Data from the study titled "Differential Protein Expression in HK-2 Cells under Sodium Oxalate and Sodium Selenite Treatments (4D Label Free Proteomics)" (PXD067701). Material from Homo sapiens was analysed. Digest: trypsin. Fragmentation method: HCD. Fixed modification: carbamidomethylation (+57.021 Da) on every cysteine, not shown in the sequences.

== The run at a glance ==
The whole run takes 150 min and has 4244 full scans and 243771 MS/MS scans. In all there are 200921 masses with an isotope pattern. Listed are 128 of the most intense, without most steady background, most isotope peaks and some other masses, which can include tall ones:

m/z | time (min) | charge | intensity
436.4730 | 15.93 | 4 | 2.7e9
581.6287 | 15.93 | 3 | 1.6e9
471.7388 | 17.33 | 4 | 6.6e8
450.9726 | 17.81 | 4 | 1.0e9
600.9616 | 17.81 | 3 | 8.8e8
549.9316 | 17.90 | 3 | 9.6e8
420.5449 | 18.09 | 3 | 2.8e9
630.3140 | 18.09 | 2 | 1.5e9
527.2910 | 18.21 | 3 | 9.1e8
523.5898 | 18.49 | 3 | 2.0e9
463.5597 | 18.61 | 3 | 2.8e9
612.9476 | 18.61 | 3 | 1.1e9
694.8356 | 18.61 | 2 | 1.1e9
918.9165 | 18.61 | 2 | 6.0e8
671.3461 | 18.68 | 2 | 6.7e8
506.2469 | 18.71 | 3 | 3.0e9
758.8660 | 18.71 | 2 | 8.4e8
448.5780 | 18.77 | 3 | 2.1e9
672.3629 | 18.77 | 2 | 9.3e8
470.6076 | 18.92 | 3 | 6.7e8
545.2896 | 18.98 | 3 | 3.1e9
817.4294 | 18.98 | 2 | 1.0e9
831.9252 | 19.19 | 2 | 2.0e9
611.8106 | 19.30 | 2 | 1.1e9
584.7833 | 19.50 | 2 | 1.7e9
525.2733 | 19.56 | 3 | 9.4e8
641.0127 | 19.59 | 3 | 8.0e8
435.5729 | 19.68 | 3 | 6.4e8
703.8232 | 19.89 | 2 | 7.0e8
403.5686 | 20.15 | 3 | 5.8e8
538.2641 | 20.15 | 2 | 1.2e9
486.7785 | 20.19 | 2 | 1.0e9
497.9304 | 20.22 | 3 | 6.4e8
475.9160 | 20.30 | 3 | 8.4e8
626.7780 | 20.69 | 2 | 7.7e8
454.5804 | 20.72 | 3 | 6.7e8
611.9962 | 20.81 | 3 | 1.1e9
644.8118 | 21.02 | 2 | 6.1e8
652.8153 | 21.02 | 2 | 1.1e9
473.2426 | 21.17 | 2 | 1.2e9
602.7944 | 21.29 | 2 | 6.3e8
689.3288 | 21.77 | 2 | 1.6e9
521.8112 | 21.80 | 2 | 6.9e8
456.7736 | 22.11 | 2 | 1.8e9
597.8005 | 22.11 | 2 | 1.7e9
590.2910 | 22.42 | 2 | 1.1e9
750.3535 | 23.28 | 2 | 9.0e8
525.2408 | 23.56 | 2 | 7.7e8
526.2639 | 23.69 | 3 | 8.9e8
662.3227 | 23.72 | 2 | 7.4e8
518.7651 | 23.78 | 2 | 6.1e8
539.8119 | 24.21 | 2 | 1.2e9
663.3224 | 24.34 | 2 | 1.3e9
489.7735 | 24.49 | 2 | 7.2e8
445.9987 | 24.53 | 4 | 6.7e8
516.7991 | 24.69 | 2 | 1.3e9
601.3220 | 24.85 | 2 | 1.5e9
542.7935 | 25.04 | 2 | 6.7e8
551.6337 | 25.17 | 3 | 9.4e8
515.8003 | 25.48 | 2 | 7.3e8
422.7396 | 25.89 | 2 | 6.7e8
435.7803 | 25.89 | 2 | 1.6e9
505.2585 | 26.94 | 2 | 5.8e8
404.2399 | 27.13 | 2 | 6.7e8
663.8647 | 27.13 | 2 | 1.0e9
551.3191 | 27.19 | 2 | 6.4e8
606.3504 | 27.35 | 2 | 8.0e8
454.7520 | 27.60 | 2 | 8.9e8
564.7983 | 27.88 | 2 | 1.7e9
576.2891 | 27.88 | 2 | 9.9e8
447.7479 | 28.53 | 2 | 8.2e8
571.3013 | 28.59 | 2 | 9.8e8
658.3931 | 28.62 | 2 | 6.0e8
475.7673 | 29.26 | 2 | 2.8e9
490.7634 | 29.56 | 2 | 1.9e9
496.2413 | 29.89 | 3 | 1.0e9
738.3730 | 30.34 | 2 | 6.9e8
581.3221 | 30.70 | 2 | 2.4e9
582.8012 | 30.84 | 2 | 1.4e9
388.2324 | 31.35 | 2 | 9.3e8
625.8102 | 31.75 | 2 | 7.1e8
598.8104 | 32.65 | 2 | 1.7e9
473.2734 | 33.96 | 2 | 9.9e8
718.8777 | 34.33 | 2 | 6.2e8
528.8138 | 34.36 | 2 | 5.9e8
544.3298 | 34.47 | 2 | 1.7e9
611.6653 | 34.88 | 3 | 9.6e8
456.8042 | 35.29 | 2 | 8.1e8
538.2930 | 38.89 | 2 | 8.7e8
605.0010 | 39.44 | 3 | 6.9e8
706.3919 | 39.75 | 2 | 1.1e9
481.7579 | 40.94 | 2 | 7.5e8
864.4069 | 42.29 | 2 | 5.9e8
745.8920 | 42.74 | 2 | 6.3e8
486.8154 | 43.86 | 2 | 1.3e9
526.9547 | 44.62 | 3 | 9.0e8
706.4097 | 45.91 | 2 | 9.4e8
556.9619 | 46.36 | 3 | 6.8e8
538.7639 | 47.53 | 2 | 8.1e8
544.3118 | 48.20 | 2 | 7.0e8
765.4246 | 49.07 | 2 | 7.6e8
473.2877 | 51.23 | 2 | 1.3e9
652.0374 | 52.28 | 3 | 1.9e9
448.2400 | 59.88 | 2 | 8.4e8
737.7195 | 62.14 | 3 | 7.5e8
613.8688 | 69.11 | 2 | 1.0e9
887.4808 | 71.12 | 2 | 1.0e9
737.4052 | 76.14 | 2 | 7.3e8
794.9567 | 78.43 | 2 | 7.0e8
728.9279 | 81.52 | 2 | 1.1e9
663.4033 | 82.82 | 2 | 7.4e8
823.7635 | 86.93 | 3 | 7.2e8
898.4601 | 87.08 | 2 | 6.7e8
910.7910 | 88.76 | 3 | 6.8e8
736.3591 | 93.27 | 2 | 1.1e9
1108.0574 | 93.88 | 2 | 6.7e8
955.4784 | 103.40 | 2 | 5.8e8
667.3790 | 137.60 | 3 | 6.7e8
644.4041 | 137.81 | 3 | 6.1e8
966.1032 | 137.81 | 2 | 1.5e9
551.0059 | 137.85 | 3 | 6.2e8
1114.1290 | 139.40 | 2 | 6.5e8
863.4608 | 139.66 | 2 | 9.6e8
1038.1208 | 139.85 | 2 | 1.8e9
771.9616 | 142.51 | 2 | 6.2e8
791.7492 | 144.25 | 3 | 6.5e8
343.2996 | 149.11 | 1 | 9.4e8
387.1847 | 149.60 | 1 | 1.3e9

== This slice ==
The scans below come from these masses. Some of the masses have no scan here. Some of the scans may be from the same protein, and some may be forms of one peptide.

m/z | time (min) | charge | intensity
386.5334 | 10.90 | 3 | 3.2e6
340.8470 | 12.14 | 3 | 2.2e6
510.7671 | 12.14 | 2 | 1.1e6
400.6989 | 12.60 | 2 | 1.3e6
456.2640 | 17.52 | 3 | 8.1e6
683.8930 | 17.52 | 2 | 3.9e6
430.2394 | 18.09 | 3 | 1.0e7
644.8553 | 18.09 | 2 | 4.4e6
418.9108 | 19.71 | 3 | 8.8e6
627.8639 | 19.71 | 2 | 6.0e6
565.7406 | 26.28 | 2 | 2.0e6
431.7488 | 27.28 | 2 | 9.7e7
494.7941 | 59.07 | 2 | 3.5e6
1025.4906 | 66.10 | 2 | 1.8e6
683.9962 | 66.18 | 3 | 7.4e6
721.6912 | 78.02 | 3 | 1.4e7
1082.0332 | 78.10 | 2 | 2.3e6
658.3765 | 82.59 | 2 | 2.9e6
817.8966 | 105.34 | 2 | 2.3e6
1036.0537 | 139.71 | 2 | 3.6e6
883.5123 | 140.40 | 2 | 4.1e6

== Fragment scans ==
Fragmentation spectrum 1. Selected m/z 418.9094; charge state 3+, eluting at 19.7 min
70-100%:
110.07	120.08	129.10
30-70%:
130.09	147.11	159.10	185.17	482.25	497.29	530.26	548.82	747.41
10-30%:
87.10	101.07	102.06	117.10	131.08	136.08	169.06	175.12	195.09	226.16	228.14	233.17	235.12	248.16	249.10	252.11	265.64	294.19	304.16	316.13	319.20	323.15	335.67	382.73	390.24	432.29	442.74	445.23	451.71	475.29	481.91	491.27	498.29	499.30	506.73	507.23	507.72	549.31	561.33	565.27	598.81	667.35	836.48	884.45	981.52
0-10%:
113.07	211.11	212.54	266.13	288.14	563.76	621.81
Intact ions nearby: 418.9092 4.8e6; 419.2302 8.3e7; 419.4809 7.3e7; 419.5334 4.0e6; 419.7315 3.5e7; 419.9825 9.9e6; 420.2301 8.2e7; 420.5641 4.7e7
Top hit: GTFLGGPKPPQR (good, 95%)
Source protein: Cathepsin B (CTSB, P07858)
Peaks accounted for: 101.07 (Q immonium); 120.08 (F immonium); 131.08 (a2); 175.12 (y1); 288.14 (b3-H2O); 390.24 (y7^2+); 475.29 (y9^2+); 497.29 (y4); 548.82 (y10^2+); 836.48 (y8)

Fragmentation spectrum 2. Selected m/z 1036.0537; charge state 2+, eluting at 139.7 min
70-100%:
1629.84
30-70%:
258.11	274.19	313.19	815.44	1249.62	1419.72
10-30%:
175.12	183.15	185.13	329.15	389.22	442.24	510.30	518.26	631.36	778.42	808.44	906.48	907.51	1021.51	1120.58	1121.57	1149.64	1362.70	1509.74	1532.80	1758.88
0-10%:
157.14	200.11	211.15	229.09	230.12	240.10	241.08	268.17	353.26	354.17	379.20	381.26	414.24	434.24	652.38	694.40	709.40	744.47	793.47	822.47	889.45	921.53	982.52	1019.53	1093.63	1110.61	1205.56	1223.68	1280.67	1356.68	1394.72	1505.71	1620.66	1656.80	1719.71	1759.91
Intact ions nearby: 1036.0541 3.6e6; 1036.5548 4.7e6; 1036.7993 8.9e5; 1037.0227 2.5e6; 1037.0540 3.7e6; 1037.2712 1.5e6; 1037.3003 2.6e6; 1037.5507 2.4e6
Top hit: LAQEPLGLEVDQFLEDVR (firm, 99%)
Source protein: Ribosome biogenesis protein NOP53 (NOP53, Q9NZM5)
Peaks accounted for: 157.14 (a2); 175.12 (y1); 183.15 (internal PL-CO); 185.13 (b2); 200.11 (internal AQ); 211.15 (internal PL); 230.12 (internal QE-CO); 240.10 (internal QE-H2O); 258.11 (internal QE); 268.17 (internal PLG); 274.19 (y2); 313.19 (b3); 329.15 (internal AQE); 381.26 (internal PLGL); 389.22 (y3); 414.24 (a4); 442.24 (b4); 510.30 (internal PLGLE); 518.26 (y4); 652.38 (b6); 709.40 (b7); 778.42 (y6); 815.44 (y14^2+); 822.47 (b8); 889.45 (y7-NH3); 906.48 (y7); 1021.51 (y8); 1120.58 (y9); 1249.62 (y10); 1362.70 (y11); 1419.72 (y12); 1532.80 (y13); 1629.84 (y14)

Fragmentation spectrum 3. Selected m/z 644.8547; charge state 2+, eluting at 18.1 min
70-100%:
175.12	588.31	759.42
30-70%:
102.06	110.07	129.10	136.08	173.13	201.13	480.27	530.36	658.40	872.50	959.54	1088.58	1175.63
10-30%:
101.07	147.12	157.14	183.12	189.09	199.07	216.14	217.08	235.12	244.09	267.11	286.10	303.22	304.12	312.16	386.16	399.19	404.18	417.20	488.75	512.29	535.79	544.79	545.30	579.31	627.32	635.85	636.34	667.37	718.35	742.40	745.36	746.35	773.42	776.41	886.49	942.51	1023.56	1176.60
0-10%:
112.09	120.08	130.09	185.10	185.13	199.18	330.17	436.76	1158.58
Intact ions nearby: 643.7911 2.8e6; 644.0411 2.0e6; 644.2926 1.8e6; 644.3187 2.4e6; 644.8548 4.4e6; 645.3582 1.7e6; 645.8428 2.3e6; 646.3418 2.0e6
Top hit: TVTDIQGGDVRK (good, 90%)
Source protein: Xin actin-binding repeat-containing protein 2 (XIRP2, A4UGR9)
Peaks accounted for: 101.07 (Q immonium); 112.09 (R-NH3 immonium); 129.10 (y1-H2O); 130.09 (y1-NH3); 147.12 (y1); 173.13 (a2); 183.12 (b2-H2O); 201.13 (b2); 303.22 (y2); 312.16 (internal TDI-H2O); 330.17 (internal TDI); 399.19 (b4-H2O); 417.20 (b4); 436.76 (y8^2+); 535.79 (y10-H2O^2+); 544.79 (y10^2+); 635.85 (p-H2O^2+); 636.34 (p-NH3^2+); 742.40 (y7-NH3); 759.42 (y7); 872.50 (y8); 1088.58 (y10)

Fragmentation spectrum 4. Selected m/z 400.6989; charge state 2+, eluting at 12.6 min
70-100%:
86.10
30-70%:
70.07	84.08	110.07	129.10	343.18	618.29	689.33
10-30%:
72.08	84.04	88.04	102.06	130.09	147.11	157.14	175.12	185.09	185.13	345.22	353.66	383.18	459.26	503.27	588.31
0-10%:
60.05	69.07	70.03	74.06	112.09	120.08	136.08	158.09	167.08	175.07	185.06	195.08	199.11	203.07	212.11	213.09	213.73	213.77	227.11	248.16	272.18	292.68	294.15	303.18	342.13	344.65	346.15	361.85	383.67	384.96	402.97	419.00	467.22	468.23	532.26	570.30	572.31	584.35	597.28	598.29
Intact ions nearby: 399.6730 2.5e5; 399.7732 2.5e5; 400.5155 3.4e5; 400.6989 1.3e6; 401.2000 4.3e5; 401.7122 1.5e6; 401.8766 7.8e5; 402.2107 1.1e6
Top hit: DPENPTK (firm, 99%)
Source protein: Large ribosomal subunit protein uL22 (RPL17, P18621)
Peaks accounted for: 70.07 (P immonium); 74.06 (T immonium); 84.04 (E-H2O immonium); 84.08 (K-NH3 immonium); 88.04 (a1); 102.06 (E immonium); 129.10 (y1-H2O); 130.09 (y1-NH3); 147.11 (y1); 185.09 (a2); 195.08 (b2-H2O); 213.09 (b2); 248.16 (y2); 343.18 (y6^2+); 345.22 (y3); 459.26 (y4); 570.30 (y5-H2O); 588.31 (y5)

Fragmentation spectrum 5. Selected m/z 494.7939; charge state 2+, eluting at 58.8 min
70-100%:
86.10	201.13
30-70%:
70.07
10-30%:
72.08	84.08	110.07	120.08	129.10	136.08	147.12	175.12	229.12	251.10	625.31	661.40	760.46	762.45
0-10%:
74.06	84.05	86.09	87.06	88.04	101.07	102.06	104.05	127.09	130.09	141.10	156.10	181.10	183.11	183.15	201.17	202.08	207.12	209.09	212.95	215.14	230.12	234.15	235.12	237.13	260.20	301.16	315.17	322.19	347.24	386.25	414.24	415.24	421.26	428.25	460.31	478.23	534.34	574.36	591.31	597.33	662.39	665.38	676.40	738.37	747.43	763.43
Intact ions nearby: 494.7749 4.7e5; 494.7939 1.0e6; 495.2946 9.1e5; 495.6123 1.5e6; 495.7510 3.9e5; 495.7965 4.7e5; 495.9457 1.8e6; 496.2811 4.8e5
Top hit: DIVSNLISK (firm, 99%)
Source protein: Integrin beta-8 (ITGB8, P26012)
Peaks accounted for: 72.08 (V immonium); 84.08 (K-NH3 immonium); 86.10 (L/I immonium); 87.06 (N immonium); 88.04 (a1); 129.10 (y1-H2O); 130.09 (y1-NH3); 147.12 (y1); 201.13 (a2); 202.08 (internal SN); 229.12 (b2); 234.15 (y2); 301.16 (internal VSN); 315.17 (internal SNL); 322.19 (y6-H2O^2+); 347.24 (y3); 428.25 (internal SNLI); 460.31 (y4); 574.36 (y5); 661.40 (y6); 760.46 (y7)

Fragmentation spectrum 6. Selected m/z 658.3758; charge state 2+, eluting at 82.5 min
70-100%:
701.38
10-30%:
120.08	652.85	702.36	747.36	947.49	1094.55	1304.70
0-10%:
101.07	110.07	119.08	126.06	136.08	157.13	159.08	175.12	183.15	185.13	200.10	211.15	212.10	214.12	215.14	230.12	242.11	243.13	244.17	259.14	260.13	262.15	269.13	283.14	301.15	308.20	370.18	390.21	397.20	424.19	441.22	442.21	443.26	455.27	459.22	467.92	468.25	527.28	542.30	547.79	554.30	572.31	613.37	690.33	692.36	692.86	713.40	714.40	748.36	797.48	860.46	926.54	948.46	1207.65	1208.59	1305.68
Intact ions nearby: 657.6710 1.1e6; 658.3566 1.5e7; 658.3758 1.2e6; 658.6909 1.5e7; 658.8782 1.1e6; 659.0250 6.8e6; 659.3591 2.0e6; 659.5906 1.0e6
Top hit: ELFEALGIAQPK (fair, 65%)
Source protein: 26S proteasome regulatory subunit 8 (PSMC5, P62195), if the peptide is right
Peaks accounted for: 101.07 (Q immonium); 120.08 (F immonium); 215.14 (a2); 243.13 (b2); 244.17 (y2); 390.21 (b3); 443.26 (y4); 613.37 (y6); 797.48 (y8); 926.54 (y9)

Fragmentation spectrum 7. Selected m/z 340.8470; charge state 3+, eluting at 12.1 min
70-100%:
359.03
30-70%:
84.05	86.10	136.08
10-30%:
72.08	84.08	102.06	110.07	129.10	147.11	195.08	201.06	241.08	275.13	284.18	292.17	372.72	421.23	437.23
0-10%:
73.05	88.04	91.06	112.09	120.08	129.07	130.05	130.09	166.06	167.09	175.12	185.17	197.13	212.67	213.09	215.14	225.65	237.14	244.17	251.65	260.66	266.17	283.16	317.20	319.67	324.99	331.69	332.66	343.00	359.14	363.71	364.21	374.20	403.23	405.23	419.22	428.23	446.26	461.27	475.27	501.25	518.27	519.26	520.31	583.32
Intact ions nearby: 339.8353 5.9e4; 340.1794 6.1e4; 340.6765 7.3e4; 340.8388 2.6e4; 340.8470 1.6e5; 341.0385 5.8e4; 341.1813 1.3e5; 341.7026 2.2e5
Top hit: EEEIVHHK (firm, 98%)
Source protein: ATPase inhibitor, mitochondrial (ATP5IF1, Q9UII2)
Peaks accounted for: 72.08 (V immonium); 84.05 (E-H2O immonium); 84.08 (K-NH3 immonium); 86.10 (L/I immonium); 102.06 (a1); 110.07 (H immonium); 129.10 (y1-H2O); 130.09 (y1-NH3); 147.11 (y1); 241.08 (b2-H2O); 260.66 (y4^2+); 266.17 (y2-H2O); 284.18 (y2); 317.20 (y5^2+); 372.72 (y6-H2O^2+); 374.20 (internal VHH); 421.23 (y3); 520.31 (y4)

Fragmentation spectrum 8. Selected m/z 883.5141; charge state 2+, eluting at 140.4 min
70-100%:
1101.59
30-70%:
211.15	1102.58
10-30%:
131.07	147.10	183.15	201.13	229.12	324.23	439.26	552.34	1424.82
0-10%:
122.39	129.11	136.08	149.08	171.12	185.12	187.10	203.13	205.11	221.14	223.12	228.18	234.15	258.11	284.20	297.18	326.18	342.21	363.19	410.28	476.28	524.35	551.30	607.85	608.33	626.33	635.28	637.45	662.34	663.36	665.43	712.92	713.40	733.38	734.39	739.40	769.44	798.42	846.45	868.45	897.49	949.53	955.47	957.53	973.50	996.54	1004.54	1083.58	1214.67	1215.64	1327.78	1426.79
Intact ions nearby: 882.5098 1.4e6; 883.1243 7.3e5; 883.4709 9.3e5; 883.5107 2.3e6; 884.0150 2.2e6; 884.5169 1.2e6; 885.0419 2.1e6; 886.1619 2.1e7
Top hit: DLLPLLPGTIAGEIESK (firm, 99%)
Source protein: Integrin beta-8 (ITGB8, P26012)
Peaks accounted for: 183.15 (internal LP-CO); 201.13 (a2); 211.15 (internal LP); 229.12 (b2); 234.15 (y2); 258.11 (internal AGE); 324.23 (internal LLP); 342.21 (b3); 363.19 (y3); 439.26 (b4); 476.28 (y4); 524.35 (a5); 551.30 (y11^2+); 552.34 (b5); 607.85 (y12^2+); 662.34 (y6); 665.43 (b6); 712.92 (y14^2+); 733.38 (y7); 1004.54 (y10); 1083.58 (y11-H2O); 1101.59 (y11); 1214.67 (y12); 1327.78 (y13); 1424.82 (y14)

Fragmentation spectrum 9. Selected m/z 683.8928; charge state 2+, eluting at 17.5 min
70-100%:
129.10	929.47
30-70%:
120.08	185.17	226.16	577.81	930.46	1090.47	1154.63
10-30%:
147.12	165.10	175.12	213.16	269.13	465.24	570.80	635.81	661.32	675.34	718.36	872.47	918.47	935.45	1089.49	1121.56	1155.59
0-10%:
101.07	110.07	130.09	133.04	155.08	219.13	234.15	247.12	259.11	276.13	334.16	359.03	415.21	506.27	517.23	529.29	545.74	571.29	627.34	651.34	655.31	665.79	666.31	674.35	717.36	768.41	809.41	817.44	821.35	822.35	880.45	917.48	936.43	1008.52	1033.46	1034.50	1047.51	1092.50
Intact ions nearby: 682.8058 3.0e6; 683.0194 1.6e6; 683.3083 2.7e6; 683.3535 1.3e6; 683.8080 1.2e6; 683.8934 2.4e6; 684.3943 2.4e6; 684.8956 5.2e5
Top hit: IVPKPEEEVAQK (good, 85%)
Source protein: Large ribosomal subunit protein uL22 (RPL17, P18621)
Peaks accounted for: 101.07 (Q immonium); 129.10 (y1-H2O); 130.09 (y1-NH3); 147.12 (y1); 185.17 (a2); 213.16 (b2); 465.24 (y8^2+); 529.29 (y9^2+); 577.81 (y10^2+); 627.34 (y11^2+); 929.47 (y8); 1154.63 (y10)

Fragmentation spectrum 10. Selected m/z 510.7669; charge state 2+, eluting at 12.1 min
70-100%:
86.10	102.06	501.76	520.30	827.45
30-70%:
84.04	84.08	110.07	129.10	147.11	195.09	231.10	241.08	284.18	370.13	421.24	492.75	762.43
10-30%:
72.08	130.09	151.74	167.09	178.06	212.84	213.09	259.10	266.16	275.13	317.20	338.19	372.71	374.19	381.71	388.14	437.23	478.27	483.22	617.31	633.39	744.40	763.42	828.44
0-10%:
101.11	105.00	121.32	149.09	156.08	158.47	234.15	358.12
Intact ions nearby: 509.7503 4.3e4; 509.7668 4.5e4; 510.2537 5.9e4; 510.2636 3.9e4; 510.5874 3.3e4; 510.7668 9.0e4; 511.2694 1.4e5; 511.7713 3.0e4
The same neutral mass as scan 7, in a different charge state and at about the same time. Shared peaks include that scan's y1, y2, y3, y4 and y5^2+.
Top hit: EEEIVHHK (firm, 99%)
Source protein: ATPase inhibitor, mitochondrial (ATP5IF1, Q9UII2)
Peaks accounted for: 72.08 (V immonium); 84.04 (E-H2O immonium); 84.08 (K-NH3 immonium); 86.10 (L/I immonium); 101.11 (K immonium); 102.06 (a1); 110.07 (H immonium); 129.10 (y1-H2O); 130.09 (y1-NH3); 147.11 (y1); 231.10 (a2); 241.08 (b2-H2O); 259.10 (b2); 266.16 (y2-H2O); 275.13 (internal HH); 284.18 (y2); 317.20 (y5^2+); 370.13 (b3-H2O); 372.71 (y6-H2O^2+); 381.71 (y6^2+); 388.14 (b3); 421.24 (y3); 437.23 (y7-H2O^2+); 483.22 (b4-H2O); 501.76 (p-H2O^2+); 520.30 (y4); 633.39 (y5); 744.40 (y6-H2O); 762.43 (y6)

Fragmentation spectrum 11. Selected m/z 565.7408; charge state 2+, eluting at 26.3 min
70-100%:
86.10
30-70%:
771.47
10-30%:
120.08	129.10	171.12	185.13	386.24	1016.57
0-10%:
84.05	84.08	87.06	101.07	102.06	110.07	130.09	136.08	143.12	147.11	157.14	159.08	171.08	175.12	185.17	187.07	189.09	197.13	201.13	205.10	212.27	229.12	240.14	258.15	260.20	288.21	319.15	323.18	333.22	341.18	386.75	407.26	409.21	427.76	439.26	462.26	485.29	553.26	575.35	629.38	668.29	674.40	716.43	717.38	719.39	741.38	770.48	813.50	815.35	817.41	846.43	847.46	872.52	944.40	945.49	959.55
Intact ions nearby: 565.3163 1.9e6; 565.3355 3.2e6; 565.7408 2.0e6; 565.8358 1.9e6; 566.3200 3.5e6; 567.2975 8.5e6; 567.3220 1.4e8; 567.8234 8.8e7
Top hit: GEEFDCAFR (good, 85%)
Source protein: RNA cytosine C(5)-methyltransferase NSUN2 (NSUN2, Q08J23)
Peaks accounted for: 84.05 (E-H2O immonium); 102.06 (E immonium); 120.08 (F immonium); 159.08 (a2); 175.12 (y1); 187.07 (b2); 553.26 (y4); 668.29 (y5); 815.35 (y6); 944.40 (y7)

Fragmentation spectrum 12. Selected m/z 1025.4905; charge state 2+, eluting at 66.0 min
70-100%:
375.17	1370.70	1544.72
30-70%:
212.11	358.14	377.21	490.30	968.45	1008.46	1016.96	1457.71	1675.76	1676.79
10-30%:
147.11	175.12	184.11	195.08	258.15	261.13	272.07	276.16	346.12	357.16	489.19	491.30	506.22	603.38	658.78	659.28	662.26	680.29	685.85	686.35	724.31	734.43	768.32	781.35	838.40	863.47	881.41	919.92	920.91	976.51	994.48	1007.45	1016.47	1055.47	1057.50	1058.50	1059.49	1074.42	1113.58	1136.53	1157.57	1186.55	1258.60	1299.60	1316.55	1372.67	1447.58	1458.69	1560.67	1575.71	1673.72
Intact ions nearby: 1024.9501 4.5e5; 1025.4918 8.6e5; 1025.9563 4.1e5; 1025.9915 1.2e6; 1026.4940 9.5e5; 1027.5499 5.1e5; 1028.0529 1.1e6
Top hit: NPYMSSPCHIEMILTEK (firm, 99%)
Source protein: Large ribosomal subunit protein uL22 (RPL17, P18621)
Peaks accounted for: 147.11 (y1); 184.11 (a2); 195.08 (b2-NH3); 212.11 (b2); 258.15 (y2-H2O); 261.13 (internal PY); 276.16 (y2); 357.16 (b3-H2O); 358.14 (b3-NH3); 375.17 (b3); 377.21 (y3); 489.19 (b4-NH3); 490.30 (y4); 506.22 (b4); 603.38 (y5); 658.78 (b11^2+); 659.28 (b11^2+ isotope); 662.26 (b6-H2O); 680.29 (b6); 685.85 (y11^2+); 686.35 (y11^2+ isotope); 724.31 (b12^2+); 734.43 (y6); 768.32 (internal PCHIEM); 838.40 (y14^2+); 863.47 (y7); 919.92 (y15^2+); 968.45 (y16^2+); 1016.47 (p-H2O^2+); 1016.96 (p-NH3^2+); 1074.42 (b9); 1113.58 (y9); 1316.55 (b11); 1370.70 (y11); 1447.58 (b12); 1457.71 (y12); 1544.72 (y13); 1560.67 (b13); 1673.72 (b14); 1675.76 (y14)

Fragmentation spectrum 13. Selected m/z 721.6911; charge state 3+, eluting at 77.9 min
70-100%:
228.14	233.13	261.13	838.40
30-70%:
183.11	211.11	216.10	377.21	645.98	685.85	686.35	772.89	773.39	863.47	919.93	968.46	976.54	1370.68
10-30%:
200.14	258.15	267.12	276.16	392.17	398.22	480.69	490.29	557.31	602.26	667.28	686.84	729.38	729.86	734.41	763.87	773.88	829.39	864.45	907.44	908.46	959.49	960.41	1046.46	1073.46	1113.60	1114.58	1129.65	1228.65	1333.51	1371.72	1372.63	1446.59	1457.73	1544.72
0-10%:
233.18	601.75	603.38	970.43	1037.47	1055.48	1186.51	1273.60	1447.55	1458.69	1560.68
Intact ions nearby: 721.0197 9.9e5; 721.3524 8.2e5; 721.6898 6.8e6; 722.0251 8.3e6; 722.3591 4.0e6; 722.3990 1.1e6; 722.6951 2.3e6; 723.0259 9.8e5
Against scan 12, this peptide measures about 113.09 Da heavier. The peaks in common include scan 12's y9, y11, y11^2+, y12, y13, y14^2+, y15^2+ and y16^2+. Moved by the same mass: scan 12's b12 to 1560.68 (b13 here).
Top hit: INPYMSSPCHIEMILTEK (firm, 99%)
Source protein: Large ribosomal subunit protein uL22 (RPL17, P18621)
Peaks accounted for: 200.14 (a2); 211.11 (b2-NH3); 228.14 (b2); 233.13 (internal PY-CO); 258.15 (y2-H2O); 261.13 (internal PY); 276.16 (y2); 377.21 (y3); 392.17 (internal PYM); 490.29 (y4); 557.31 (y9^2+); 602.26 (b5-NH3); 603.38 (y5); 685.85 (y11^2+); 729.38 (y12^2+); 734.41 (y6); 763.87 (y13-H2O^2+); 772.89 (y13^2+); 829.39 (y14-H2O^2+); 838.40 (y14^2+); 863.47 (y7); 919.93 (y15^2+); 959.49 (y8-NH3); 968.46 (y16^2+); 976.54 (y8); 1113.60 (y9); 1370.68 (y11); 1457.73 (y12); 1544.72 (y13); 1560.68 (b13)

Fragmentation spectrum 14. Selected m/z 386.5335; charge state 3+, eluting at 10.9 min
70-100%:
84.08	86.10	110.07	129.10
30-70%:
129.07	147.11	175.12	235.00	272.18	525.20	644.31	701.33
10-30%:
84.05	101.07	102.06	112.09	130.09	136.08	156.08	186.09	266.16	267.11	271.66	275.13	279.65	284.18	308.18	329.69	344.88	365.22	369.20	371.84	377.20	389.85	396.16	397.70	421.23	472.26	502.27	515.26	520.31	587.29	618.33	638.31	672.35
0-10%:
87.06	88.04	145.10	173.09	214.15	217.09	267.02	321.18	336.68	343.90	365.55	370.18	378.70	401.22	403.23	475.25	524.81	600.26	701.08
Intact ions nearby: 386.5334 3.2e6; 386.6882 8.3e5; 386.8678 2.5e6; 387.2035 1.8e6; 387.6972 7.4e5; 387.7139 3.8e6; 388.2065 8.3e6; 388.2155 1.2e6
Relative to scan 10, the neutral mass is about 137.06 Da heavier. The peaks in common include that scan's y1, y2 and y4. Shifted by that mass: that scan's b3 to 525.20 (b4 here).
Top hit: HEEEIVHHK (firm, 99%)
Source protein: ATPase inhibitor, mitochondrial (ATP5IF1, Q9UII2)
Peaks accounted for: 84.05 (E-H2O immonium); 84.08 (K-NH3 immonium); 86.10 (L/I immonium); 102.06 (E immonium); 110.07 (H immonium); 129.10 (y1-H2O); 130.09 (y1-NH3); 147.11 (y1); 266.16 (y2-H2O); 267.11 (b2); 284.18 (y2); 403.23 (y3-H2O); 520.31 (y4); 525.20 (b4)

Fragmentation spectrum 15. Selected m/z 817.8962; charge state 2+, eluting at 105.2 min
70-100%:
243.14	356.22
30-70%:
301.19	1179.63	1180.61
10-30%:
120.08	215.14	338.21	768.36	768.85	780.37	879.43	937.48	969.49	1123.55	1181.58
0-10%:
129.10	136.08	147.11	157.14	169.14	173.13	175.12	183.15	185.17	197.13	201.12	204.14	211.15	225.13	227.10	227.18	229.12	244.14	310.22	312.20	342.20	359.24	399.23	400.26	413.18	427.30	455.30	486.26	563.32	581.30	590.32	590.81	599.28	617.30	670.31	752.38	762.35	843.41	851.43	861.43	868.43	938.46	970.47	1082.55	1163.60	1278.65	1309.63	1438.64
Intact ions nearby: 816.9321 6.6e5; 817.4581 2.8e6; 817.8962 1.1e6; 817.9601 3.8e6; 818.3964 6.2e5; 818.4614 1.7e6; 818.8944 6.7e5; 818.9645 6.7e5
Top hit: VPEGEWGQFMDALR (fair, 80%)
Source protein: RNA cytosine C(5)-methyltransferase NSUN2 (NSUN2, Q08J23), if the peptide is right
Peaks accounted for: 120.08 (F immonium); 169.14 (a2); 175.12 (y1); 197.13 (b2); 359.24 (y3); 752.38 (y6); 768.36 (y13^2+); 937.48 (y8); 1123.55 (y9); 1309.63 (y11); 1438.64 (y12)

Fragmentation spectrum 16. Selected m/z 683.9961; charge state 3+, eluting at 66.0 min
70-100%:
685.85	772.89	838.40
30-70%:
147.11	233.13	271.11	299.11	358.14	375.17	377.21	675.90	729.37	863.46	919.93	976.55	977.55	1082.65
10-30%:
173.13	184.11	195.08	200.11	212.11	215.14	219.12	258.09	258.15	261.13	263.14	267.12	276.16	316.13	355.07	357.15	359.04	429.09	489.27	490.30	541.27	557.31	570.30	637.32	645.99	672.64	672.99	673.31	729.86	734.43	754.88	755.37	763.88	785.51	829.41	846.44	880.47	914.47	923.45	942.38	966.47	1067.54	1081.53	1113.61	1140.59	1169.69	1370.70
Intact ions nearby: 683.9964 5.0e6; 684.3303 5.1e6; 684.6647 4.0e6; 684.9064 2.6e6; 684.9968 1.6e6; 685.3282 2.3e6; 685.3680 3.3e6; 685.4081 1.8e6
Same neutral mass as scan 12, at another charge and at about the same time. Shared peaks include that scan's y4, y6, y7, y9, y11, y11^2+, y14^2+ and y15^2+.
Top hit: NPYMSSPCHIEMILTEK (firm, 99%)
Source protein: Large ribosomal subunit protein uL22 (RPL17, P18621)
Peaks accounted for: 147.11 (y1); 184.11 (a2); 195.08 (b2-NH3); 212.11 (b2); 215.14 (internal LT); 233.13 (internal PY-CO); 258.09 (internal PC); 258.15 (y2-H2O); 261.13 (internal PY); 276.16 (y2); 357.15 (b3-H2O); 358.14 (b3-NH3); 375.17 (b3); 377.21 (y3); 490.30 (y4); 557.31 (y9^2+); 637.32 (y10^2+); 685.85 (y11^2+); 729.37 (y12^2+); 734.43 (y6); 763.88 (y13-H2O^2+); 772.89 (y13^2+); 829.41 (y14-H2O^2+); 838.40 (y14^2+); 846.44 (y7-NH3); 863.46 (y7); 919.93 (y15^2+); 976.55 (y8); 977.55 (y8 isotope); 1113.61 (y9); 1370.70 (y11)

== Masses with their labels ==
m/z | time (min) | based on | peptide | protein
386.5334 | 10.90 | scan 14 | HEEEIVHHK | ATP5IF1
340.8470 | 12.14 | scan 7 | EEEIVHHK | ATP5IF1
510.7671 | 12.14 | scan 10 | EEEIVHHK | ATP5IF1
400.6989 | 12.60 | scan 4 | DPENPTK | RPL17
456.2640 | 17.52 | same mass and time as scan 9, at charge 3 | IVPKPEEEVAQK | RPL17
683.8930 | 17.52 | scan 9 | IVPKPEEEVAQK | RPL17
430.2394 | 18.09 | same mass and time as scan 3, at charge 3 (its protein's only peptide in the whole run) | TVTDIQGGDVRK | XIRP2 (rests on one peptide)
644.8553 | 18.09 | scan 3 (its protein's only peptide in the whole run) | TVTDIQGGDVRK | XIRP2 (rests on one peptide)
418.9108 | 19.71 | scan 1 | GTFLGGPKPPQR | CTSB
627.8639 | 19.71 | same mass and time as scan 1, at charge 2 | GTFLGGPKPPQR | CTSB
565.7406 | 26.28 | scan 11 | GEEFDCAFR | NSUN2
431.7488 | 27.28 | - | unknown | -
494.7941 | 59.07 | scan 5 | DIVSNLISK | ITGB8
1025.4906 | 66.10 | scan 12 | NPYMSSPCHIEMILTEK | RPL17
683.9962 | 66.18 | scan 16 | NPYMSSPCHIEMILTEK | RPL17
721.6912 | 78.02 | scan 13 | INPYMSSPCHIEMILTEK | RPL17
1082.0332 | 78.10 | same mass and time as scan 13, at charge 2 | INPYMSSPCHIEMILTEK | RPL17
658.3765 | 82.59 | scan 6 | ELFEALGIAQPK (uncertain) | PSMC5, if the peptide is right
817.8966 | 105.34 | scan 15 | VPEGEWGQFMDALR (uncertain) | NSUN2, if the peptide is right
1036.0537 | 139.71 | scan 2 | LAQEPLGLEVDQFLEDVR | NOP53
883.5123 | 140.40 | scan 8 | DLLPLLPGTIAGEIESK | ITGB8

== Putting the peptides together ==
- Scans 4, 9, 12, 13 and 16: 4 peptides of Large ribosomal subunit protein uL22 (RPL17, P18621). These scans cover residues 7-13, 136-153 and 156-167 of its 184 residues.
- Scans 5 and 8: 2 peptides of Integrin beta-8 (ITGB8, P26012). These scans cover residues 84-92 and 353-369 of its 769 residues.
- Scans 7, 10 and 14: 2 peptides of ATPase inhibitor, mitochondrial (ATP5IF1, Q9UII2). These scans cover residues 74-82 of its 106 residues.